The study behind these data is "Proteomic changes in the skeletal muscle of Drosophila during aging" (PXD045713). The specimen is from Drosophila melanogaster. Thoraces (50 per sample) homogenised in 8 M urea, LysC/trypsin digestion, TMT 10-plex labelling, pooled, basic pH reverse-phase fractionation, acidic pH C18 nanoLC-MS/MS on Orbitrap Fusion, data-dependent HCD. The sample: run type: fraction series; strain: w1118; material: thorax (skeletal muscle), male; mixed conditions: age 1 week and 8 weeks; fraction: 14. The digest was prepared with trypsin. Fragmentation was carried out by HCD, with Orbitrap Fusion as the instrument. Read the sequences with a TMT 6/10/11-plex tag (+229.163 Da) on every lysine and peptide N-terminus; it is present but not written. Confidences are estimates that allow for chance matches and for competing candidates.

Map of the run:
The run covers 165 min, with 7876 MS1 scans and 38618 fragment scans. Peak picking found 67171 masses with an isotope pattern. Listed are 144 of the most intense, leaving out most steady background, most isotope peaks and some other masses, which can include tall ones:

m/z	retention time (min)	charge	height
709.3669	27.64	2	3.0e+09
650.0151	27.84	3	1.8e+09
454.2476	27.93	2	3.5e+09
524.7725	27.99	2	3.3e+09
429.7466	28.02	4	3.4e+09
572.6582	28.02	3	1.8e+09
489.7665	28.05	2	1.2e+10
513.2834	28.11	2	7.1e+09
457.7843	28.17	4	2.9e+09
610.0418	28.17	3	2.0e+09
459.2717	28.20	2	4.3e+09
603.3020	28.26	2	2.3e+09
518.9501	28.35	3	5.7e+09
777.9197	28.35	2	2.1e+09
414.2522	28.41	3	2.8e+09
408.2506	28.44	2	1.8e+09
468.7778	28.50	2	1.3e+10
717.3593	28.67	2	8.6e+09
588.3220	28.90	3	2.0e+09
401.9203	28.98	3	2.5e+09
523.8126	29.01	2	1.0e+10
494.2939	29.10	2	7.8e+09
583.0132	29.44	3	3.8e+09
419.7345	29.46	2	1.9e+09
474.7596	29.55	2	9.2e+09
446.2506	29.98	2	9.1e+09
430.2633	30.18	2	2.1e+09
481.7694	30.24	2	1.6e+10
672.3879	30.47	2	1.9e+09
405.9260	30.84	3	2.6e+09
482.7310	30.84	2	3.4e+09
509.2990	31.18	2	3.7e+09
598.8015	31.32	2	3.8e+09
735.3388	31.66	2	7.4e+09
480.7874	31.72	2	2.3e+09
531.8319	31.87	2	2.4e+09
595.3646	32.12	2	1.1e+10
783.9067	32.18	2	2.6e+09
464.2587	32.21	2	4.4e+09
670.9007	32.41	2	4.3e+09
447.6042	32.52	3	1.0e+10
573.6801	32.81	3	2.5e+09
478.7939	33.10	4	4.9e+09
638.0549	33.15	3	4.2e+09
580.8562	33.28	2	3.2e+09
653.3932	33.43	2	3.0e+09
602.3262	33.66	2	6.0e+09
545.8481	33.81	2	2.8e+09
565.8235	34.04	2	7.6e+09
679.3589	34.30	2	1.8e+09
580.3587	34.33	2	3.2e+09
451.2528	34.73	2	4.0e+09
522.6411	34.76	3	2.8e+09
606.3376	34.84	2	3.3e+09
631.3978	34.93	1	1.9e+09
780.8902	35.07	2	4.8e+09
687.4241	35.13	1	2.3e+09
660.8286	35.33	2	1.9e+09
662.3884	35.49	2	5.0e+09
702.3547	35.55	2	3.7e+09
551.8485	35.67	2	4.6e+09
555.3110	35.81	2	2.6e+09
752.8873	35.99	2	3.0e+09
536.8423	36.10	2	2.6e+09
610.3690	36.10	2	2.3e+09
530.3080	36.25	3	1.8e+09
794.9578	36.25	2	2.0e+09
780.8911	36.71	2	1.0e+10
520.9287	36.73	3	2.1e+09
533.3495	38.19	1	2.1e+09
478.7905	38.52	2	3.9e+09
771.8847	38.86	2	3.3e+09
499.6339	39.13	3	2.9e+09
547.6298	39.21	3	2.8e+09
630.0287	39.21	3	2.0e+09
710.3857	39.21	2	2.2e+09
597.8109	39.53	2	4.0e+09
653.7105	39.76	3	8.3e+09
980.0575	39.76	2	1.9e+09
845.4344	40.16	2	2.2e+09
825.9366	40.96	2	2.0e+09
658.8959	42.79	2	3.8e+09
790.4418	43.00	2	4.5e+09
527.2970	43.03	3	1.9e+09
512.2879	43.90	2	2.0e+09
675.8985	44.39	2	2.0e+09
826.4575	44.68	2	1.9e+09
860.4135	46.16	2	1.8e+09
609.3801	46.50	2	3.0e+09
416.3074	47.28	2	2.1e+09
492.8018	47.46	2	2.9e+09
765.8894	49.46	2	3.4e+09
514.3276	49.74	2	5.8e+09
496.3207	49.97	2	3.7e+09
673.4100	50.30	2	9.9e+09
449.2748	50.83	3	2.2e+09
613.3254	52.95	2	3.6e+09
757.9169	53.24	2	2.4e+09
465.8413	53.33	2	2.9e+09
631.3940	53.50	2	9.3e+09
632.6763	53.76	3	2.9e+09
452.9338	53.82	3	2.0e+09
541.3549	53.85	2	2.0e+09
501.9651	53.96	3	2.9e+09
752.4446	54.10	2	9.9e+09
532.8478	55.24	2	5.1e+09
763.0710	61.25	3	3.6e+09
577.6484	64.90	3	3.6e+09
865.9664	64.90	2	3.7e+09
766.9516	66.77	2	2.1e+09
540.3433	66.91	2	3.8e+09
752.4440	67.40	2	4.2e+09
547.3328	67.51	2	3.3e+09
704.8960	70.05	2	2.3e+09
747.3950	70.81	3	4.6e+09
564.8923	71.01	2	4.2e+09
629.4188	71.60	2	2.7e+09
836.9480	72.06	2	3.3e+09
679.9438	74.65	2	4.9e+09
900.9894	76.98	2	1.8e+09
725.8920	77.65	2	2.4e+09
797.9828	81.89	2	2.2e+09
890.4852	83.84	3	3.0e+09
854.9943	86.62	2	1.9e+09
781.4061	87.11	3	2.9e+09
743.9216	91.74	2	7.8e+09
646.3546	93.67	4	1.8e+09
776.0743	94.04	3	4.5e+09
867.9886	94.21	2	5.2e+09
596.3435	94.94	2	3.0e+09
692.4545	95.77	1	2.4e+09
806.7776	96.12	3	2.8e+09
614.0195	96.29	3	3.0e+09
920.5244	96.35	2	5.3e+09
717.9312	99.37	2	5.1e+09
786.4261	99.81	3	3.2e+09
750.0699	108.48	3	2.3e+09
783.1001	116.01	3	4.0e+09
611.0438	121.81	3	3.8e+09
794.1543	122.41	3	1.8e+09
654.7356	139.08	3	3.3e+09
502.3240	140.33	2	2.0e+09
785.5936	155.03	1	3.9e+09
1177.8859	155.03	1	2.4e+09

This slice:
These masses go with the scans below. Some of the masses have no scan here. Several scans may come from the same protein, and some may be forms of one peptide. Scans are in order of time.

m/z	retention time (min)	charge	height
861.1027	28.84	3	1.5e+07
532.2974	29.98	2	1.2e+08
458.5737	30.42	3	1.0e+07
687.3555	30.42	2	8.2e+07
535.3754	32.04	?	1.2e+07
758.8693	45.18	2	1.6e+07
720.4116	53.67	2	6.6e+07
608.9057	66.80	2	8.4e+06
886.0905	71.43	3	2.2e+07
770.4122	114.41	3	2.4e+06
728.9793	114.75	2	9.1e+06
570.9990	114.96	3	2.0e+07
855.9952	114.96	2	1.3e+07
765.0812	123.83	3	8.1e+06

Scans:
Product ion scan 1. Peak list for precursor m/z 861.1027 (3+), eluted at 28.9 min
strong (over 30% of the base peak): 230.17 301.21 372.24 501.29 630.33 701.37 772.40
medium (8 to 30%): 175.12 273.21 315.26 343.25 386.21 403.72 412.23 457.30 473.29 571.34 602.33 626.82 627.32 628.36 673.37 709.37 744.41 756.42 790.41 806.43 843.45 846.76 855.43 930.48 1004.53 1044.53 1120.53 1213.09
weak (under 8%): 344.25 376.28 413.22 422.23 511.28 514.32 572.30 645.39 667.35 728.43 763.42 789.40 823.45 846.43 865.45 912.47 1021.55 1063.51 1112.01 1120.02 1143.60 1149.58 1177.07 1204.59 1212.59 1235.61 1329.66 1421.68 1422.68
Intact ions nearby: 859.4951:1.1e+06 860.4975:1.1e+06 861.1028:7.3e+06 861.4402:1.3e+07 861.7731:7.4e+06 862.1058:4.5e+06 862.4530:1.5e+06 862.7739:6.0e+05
Suggested sequence: LNGGGQSSNVGESGSPTPPSRPNR
Chance of being right: 99%
Peak annotations:
y(1)	175.12
whole tag	230.17
a(1)	315.26
b(1)	343.25
y(3)	386.21
y(7)-NH3²⁺	403.72
y(7)²⁺	412.23
b(2)	457.30
y(9)²⁺	511.28
b(3)	514.32
b(4)	571.34
y(12)²⁺	626.82
y(12)²⁺ isotope	627.32
b(5)	628.36
y(6)-NH3	709.37
a(6)	728.43
b(6)	756.42
y(7)-NH3	806.43
y(7)	823.45
b(7)	843.45
parent-NH3³⁺	855.43
b(8)-H2O	912.47
b(8)	930.48
y(9)-NH3	1004.53
y(9)	1021.55
b(9)	1044.53
y(23)²⁺	1120.02
y(23)²⁺ isotope	1120.53
b(10)	1143.60
y(12)-NH3	1235.61
b(12)	1329.66
y(14)-NH3	1421.68
y(14)-NH3 isotope	1422.68

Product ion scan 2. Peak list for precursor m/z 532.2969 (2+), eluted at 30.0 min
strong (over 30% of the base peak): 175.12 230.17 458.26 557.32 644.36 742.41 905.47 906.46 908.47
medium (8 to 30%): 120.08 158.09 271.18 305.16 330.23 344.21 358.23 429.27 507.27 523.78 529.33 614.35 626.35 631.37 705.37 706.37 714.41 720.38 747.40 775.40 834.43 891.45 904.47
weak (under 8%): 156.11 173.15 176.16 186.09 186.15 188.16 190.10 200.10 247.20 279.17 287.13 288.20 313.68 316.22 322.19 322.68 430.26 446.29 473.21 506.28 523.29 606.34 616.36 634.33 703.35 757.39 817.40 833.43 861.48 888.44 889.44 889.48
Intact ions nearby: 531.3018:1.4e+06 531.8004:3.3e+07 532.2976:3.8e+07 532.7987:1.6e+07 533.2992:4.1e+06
Suggested sequence: NNVGQFR
Chance of being right: 99%
Peak annotations:
imm(F)	120.08
y(1)-NH3	158.09
y(1)	175.12
whole tag	230.17
y(2)-NH3	305.16
a(1)	316.22
y(2)	322.19
b(1)	344.21
a(2)	430.26
b(2)	458.26
y(4)	507.27
parent-H2O²⁺	523.29
parent-NH3²⁺	523.78
a(3)	529.33
b(3)	557.32
y(5)	606.34
b(4)	614.35
y(6)-NH3	703.35
a(5)	714.41
y(6)	720.38
b(5)	742.41
a(6)	861.48
b(6)	889.48

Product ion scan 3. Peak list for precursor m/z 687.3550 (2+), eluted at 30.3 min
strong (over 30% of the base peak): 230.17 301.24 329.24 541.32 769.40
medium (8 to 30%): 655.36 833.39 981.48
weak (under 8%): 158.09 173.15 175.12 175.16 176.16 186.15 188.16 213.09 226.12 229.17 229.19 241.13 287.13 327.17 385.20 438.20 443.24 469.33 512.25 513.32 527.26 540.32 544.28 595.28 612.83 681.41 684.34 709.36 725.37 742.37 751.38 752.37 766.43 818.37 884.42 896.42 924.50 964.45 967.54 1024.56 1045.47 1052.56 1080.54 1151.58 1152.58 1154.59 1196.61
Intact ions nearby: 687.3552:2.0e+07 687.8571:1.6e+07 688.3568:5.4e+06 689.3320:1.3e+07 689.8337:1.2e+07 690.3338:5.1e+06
Suggested sequence: VPDPQTGQM(ox)R
Chance of being right: 99%
Peak annotations:
y(1)-NH3	158.09
y(1)	175.12
whole tag	230.17
int QTG	287.13
a(1)	301.24
int PQT	327.17
b(1)	329.24
int PDPQ	438.20
y(4)-CH4SO	443.24
int PQTGQ	512.25
a(3)	513.32
b(3)	541.32
y(5)-CH4SO	544.28
parent-CH4SO²⁺	655.36
b(5)	766.43
y(7)-CH4SO	769.40
y(7)	833.39
y(8)-CH4SO	884.42
b(7)	924.50
y(9)-CH4SO	981.48
a(8)	1024.56
y(9)	1045.47
b(8)	1052.56

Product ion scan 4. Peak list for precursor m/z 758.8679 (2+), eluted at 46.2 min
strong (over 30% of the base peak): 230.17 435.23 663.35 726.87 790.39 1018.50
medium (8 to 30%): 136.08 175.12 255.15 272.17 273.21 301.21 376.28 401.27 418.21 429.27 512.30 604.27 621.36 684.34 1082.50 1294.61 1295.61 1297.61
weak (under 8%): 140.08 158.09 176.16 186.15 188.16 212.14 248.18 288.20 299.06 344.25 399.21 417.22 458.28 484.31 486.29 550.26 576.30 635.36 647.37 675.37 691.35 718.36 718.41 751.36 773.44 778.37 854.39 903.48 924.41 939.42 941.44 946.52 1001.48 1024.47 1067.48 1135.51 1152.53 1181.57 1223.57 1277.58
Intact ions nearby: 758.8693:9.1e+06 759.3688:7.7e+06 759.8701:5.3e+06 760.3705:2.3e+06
Suggested sequence: AQM(ox)YDLDYPR
Chance of being right: 99%
Peak annotations:
imm(Y)	136.08
y(1)-NH3	158.09
y(1)	175.12
whole tag	230.17
y(2)-NH3	255.15
y(2)	272.17
a(1)	273.21
b(1)	301.21
a(2)	401.27
y(3)-H2O	417.22
y(3)-NH3	418.21
b(2)	429.27
y(3)	435.23
b(3)-CH4SO	512.30
y(4)	550.26
b(3)	576.30
y(5)	663.35
b(4)-CH4SO	675.37
parent-CH4SO²⁺	726.87
y(6)	778.37
b(5)-CH4SO	790.39
b(5)	854.39
b(6)-CH4SO	903.48
y(7)-NH3	924.41
y(7)	941.44
b(7)-CH4SO	1018.50
y(8)-CH4SO	1024.47
b(7)	1082.50
y(9)-CH4SO	1152.53
b(8)-CH4SO	1181.57

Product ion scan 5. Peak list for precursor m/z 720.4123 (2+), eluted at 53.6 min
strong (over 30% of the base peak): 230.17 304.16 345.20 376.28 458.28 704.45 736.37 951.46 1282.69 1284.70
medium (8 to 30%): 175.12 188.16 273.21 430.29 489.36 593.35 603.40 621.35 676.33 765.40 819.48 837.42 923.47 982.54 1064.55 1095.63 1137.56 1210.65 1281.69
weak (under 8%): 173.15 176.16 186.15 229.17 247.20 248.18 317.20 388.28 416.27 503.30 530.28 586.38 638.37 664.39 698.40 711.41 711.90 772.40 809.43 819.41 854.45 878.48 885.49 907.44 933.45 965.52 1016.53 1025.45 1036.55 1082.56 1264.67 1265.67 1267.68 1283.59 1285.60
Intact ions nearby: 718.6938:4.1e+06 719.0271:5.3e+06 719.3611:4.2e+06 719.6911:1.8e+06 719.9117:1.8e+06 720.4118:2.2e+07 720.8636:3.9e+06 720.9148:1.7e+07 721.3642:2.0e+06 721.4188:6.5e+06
Suggested sequence: DLYDTNLK
Chance of being right: 99%
Peak annotations:
whole tag	230.17
a(1)	317.20
b(1)	345.20
y(1)	376.28
a(2)	430.29
b(2)	458.28
y(2)	489.36
y(3)-NH3	586.38
a(3)	593.35
y(3)	603.40
b(3)	621.35
y(4)	704.45
parent-H2O²⁺	711.41
parent-NH3²⁺	711.90
b(4)	736.37
a(5)	809.43
b(5)-H2O	819.41
y(5)	819.48
b(5)	837.42
a(6)	923.47
b(6)-H2O	933.45
b(6)	951.46
y(6)-NH3	965.52
y(6)	982.54
a(7)	1036.55
b(7)	1064.55
y(7)	1095.63

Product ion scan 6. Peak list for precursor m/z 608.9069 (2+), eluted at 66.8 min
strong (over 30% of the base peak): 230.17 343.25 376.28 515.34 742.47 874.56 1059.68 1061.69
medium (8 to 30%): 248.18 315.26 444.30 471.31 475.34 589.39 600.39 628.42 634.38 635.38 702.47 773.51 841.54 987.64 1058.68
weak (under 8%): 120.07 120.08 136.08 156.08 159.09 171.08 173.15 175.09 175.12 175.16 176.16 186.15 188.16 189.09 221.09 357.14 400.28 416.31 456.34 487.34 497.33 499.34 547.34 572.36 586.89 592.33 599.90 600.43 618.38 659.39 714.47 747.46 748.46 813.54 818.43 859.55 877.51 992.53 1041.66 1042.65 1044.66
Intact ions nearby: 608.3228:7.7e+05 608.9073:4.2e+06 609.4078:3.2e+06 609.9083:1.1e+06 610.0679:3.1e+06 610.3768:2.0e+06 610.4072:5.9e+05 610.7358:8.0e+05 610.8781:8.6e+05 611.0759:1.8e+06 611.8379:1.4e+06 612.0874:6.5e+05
Suggested sequence: LTALNVK
Chance of being right: 99%
Peak annotations:
whole tag	230.17
a(1)	315.26
b(1)	343.25
y(1)	376.28
a(2)	416.31
b(2)	444.30
y(2)	475.34
a(3)	487.34
b(3)-H2O	497.33
b(3)	515.34
y(3)-NH3	572.36
y(3)	589.39
parent-H2O²⁺	599.90
parent-NH3²⁺	600.39
a(4)	600.43
b(4)	628.42
y(4)	702.47
a(5)	714.47
b(5)	742.47
y(5)	773.51
a(6)	813.54
b(6)	841.54
y(6)	874.56

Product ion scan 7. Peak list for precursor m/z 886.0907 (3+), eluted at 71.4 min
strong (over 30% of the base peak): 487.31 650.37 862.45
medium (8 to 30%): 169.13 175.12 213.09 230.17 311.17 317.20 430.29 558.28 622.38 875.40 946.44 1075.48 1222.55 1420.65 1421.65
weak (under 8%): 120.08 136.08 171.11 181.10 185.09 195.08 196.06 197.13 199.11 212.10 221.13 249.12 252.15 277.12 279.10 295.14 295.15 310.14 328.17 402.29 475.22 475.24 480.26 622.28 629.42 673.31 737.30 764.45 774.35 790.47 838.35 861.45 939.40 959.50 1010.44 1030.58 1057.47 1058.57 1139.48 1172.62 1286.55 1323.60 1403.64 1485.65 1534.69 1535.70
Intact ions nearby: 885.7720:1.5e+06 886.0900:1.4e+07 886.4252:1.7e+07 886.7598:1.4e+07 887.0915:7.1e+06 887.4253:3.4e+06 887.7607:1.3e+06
Suggested sequence: SLGYPDPVNPTFEATTDM(ox)YHR
Chance of being right: 99%
Peak annotations:
imm(F)	120.08
imm(Y)	136.08
int PV-CO	169.13
int LG	171.11
y(1)	175.12
int PT-H2O	181.10
int PD-CO	185.09
int PV	197.13
int PT	199.11
int NP	212.10
int PD	213.09
int TF-CO	221.13
whole tag	230.17
int TF	249.12
int FE	277.12
y(2)-NH3	295.15
int PDP	310.14
int PVN	311.17
b(1)	317.20
a(2)	402.29
b(2)	430.29
int PTFE	475.22
y(3)	475.24
b(3)	487.31
y(4)-CH4SO	558.28
y(4)	622.28
a(4)	622.38
b(4)	650.37
y(5)-CH4SO	673.31
y(5)	737.30
y(6)-CH4SO	774.35
y(6)	838.35
b(6)	862.45
y(7)-CH4SO	875.40
y(7)	939.40
y(8)-CH4SO	946.44
b(7)	959.50
y(8)	1010.44
a(8)	1030.58
b(8)	1058.57
y(9)-CH4SO	1075.48
y(9)	1139.48
b(9)	1172.62
y(10)-CH4SO	1222.55
y(10)	1286.55
y(11)-CH4SO	1323.60
y(12)-CH4SO	1420.65
y(12)-CH4SO isotope	1421.65
y(13)-CH4SO	1534.69
y(13)-CH4SO isotope	1535.70

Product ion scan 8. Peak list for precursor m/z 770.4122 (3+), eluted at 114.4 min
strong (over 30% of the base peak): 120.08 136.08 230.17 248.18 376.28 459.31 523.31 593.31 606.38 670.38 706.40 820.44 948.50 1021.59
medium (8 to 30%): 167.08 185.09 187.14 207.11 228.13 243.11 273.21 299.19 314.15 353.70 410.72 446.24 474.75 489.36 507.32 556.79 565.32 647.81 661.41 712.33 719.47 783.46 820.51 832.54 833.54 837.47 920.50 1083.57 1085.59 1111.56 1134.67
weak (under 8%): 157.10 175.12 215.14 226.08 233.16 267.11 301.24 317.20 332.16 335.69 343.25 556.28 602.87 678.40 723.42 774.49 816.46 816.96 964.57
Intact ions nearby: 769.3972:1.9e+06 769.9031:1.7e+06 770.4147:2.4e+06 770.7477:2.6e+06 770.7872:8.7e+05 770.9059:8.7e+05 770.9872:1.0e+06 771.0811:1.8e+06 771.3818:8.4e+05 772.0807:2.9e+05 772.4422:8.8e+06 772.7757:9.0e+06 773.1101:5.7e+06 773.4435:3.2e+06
Suggested sequence: SEFLNQYLGGSTIFM(ox)K
Chance of being right: 99%
Peak annotations:
imm(F)	120.08
imm(Y)	136.08
int TI-CO	187.14
int TI	215.14
int LN	228.13
whole tag	230.17
int NQ	243.11
b(1)	317.20
y(3)²⁺	335.69
y(1)	376.28
b(2)	446.24
y(2)-CH4SO	459.31
y(2)	523.31
a(3)	565.32
b(3)	593.31
y(3)-CH4SO	606.38
y(3)	670.38
a(4)	678.40
b(4)	706.40
y(4)-CH4SO	719.47
y(4)	783.46
b(5)	820.44
y(5)-CH4SO	820.51
a(6)	920.50
b(6)	948.50
y(7)-CH4SO	964.57
y(8)-CH4SO	1021.59
a(7)	1083.57
y(8)	1085.59
b(7)	1111.56
y(9)-CH4SO	1134.67

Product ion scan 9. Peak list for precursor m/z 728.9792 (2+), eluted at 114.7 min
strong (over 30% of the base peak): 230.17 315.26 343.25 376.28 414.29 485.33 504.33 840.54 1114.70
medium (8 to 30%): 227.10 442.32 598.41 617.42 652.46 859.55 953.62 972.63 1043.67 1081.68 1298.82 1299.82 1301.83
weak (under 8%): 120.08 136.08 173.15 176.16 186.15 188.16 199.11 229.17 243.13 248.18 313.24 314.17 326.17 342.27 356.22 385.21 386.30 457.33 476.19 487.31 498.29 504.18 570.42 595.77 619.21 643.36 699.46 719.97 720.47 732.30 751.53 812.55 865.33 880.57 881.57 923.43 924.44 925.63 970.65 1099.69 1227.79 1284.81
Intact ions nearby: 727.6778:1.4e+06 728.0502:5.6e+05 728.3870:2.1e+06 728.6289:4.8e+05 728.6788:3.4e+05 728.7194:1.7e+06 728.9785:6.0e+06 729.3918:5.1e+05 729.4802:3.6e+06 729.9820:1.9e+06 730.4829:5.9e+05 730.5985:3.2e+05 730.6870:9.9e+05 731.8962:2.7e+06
Suggested sequence: IAALELLQK
Chance of being right: 99%
Peak annotations:
whole tag	230.17
int LE	243.13
int ALE	314.17
a(1)	315.26
b(1)	343.25
int LEL	356.22
y(1)	376.28
int AALE	385.21
a(2)	386.30
b(2)	414.29
a(3)	457.33
b(3)	485.33
y(2)-NH3	487.31
y(2)	504.33
a(4)	570.42
b(4)	598.41
y(3)	617.42
parent-H2O²⁺	719.97
parent-NH3²⁺	720.47
a(6)	812.55
b(6)	840.54
y(5)	859.55
a(7)	925.63
b(7)	953.62
y(6)	972.63
y(7)	1043.67
b(8)	1081.68
y(8)	1114.70

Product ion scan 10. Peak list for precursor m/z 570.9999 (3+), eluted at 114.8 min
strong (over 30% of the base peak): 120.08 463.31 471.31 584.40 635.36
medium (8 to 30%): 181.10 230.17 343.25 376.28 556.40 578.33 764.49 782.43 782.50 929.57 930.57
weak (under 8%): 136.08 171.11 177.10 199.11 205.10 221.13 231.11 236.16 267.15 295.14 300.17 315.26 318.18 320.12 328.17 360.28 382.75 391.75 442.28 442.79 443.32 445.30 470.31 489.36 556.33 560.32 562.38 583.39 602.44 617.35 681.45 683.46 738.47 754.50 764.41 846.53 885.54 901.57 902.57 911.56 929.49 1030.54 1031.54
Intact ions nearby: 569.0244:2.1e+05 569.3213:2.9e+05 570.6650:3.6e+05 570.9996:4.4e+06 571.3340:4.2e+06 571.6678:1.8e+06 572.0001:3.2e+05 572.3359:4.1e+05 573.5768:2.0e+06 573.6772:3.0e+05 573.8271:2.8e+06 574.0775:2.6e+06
Suggested sequence: IQIPTFFGDSK
Chance of being right: 99%
Peak annotations:
imm(F)	120.08
int PT-CO	171.11
int FG-CO	177.10
int PT-H2O	181.10
int PT	199.11
int FG	205.10
whole tag	230.17
int FF-CO	267.15
int FF	295.14
a(1)	315.26
y(4)²⁺	318.18
int FGD	320.12
b(1)	343.25
y(1)	376.28
a(2)	443.32
y(2)-H2O	445.30
y(2)	463.31
b(2)	471.31
a(3)	556.40
y(3)-H2O	560.32
y(3)	578.33
b(3)	584.40
y(4)-H2O	617.35
y(4)	635.36
b(4)	681.45
a(5)	754.50
y(5)-H2O	764.41
b(5)-H2O	764.49
y(5)	782.43
b(5)	782.50
a(6)	901.57
a(6) isotope	902.57
b(6)-H2O	911.56
y(6)	929.49
b(6)	929.57
b(6) isotope	930.57
y(7)	1030.54
y(7) isotope	1031.54

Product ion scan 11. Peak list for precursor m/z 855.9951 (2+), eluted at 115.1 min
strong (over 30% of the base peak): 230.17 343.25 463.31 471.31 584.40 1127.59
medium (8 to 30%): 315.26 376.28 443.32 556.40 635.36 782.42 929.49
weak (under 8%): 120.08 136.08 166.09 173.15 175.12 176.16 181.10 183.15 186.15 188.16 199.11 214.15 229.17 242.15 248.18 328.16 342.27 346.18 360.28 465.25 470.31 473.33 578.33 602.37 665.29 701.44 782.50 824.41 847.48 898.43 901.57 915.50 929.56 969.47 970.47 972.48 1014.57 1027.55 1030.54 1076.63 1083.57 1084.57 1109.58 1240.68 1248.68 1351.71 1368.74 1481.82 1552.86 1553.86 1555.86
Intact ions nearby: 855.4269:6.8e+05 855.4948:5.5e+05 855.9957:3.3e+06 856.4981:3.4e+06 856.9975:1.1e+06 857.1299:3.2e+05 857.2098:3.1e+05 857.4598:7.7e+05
Same neutral mass as scan 10, in a different charge state and at about the same time. The peaks in common include scan 10's b(6), y(1), y(2), y(3), y(4), y(5), y(6) and y(7).
Suggested sequence: IQIPTFFGDSK
Chance of being right: 99%
Peak annotations:
imm(F)	120.08
int PT-H2O	181.10
int PT	199.11
int QI-CO	214.15
whole tag	230.17
int QI	242.15
a(1)	315.26
int PTF-H2O	328.16
b(1)	343.25
int PTF	346.18
y(1)	376.28
a(2)	443.32
y(2)	463.31
y(6)²⁺	465.25
b(2)	471.31
a(3)	556.40
y(3)	578.33
b(3)	584.40
y(4)	635.36
int PTFFGD	665.29
y(5)	782.42
b(5)	782.50
parent-NH3²⁺	847.48
a(6)	901.57
y(6)	929.49
b(6)	929.56
y(7)	1030.54
b(7)	1076.63
y(8)-H2O	1109.58
y(8)	1127.59
y(9)	1240.68
b(9)	1248.68
y(10)-NH3	1351.71
y(10)	1368.74

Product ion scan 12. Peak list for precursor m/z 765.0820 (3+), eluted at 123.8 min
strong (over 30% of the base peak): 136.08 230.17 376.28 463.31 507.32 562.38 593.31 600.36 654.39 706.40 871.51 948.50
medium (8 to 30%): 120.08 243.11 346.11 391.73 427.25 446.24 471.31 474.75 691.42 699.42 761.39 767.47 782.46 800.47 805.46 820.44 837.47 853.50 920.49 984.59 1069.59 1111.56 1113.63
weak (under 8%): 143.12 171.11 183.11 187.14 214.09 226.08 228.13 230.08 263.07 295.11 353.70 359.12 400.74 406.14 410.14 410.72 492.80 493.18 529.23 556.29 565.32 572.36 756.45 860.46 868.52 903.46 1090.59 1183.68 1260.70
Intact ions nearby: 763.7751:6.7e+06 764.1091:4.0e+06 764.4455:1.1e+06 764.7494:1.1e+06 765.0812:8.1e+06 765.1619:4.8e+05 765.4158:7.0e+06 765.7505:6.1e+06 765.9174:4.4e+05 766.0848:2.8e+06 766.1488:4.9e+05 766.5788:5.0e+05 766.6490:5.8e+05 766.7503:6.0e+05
Against scan 8, this peptide measures about 15.99 Da lighter. Shared peaks include scan 8's b(2), b(3), b(4), b(5), b(6), b(7) and y(1). Shifted by that mass: that scan's y(2) to 507.32, y(3) to 654.39, y(4) to 767.47, y(8) to 1069.59.
Suggested sequence: SEFLNQYLGGSTIFMK
Chance of being right: 99%
Peak annotations:
imm(F)	120.08
imm(Y)	136.08
int LGG	228.13
whole tag	230.17
y(1)	376.28
b(2)	446.24
y(2)	507.32
a(3)	565.32
b(3)	593.31
y(3)	654.39
b(4)	706.40
y(4)	767.47
b(5)	820.44
y(5)	868.52
b(6)	948.50
y(8)	1069.59
b(7)	1111.56

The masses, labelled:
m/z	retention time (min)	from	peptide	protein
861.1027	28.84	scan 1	LNGGGQSSNVGESGSPTPPSRPNR	plx
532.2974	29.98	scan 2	NNVGQFR	ORF
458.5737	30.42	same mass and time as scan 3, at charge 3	VPDPQTGQM(ox)R	slgA
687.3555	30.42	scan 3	VPDPQTGQM(ox)R	slgA
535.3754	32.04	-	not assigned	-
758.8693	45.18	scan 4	AQM(ox)YDLDYPR	Men
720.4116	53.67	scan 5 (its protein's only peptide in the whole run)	DLYDTNLK	Fas2 (rests on one peptide)
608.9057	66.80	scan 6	LTALNVK	heph
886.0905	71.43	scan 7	SLGYPDPVNPTFEATTDM(ox)YHR	slgA
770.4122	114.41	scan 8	SEFLNQYLGGSTIFM(ox)K	plx
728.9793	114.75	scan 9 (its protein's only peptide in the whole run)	IAALELLQK	Vps15 (rests on one peptide)
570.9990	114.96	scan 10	IQIPTFFGDSK	ORF
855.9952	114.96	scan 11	IQIPTFFGDSK	ORF
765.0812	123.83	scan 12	SEFLNQYLGGSTIFMK	plx

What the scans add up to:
- Scans 1, 8 and 12: 2 peptides of FI17814p1 (plx, E1JJ52). These scans cover residues 705-720 and 1364-1387 of its 1572 residues.
- Scans 2, 10 and 11: 2 peptides of ORF (ORF, Q8I7Q1). These scans cover residues 135-141 and 234-244 of its 2360 residues.
- Scans 3 and 7: 2 peptides of Proline dehydrogenase 1, mitochondrial (slgA, Q04499). These scans cover residues 401-410 and 524-544 of its 681 residues.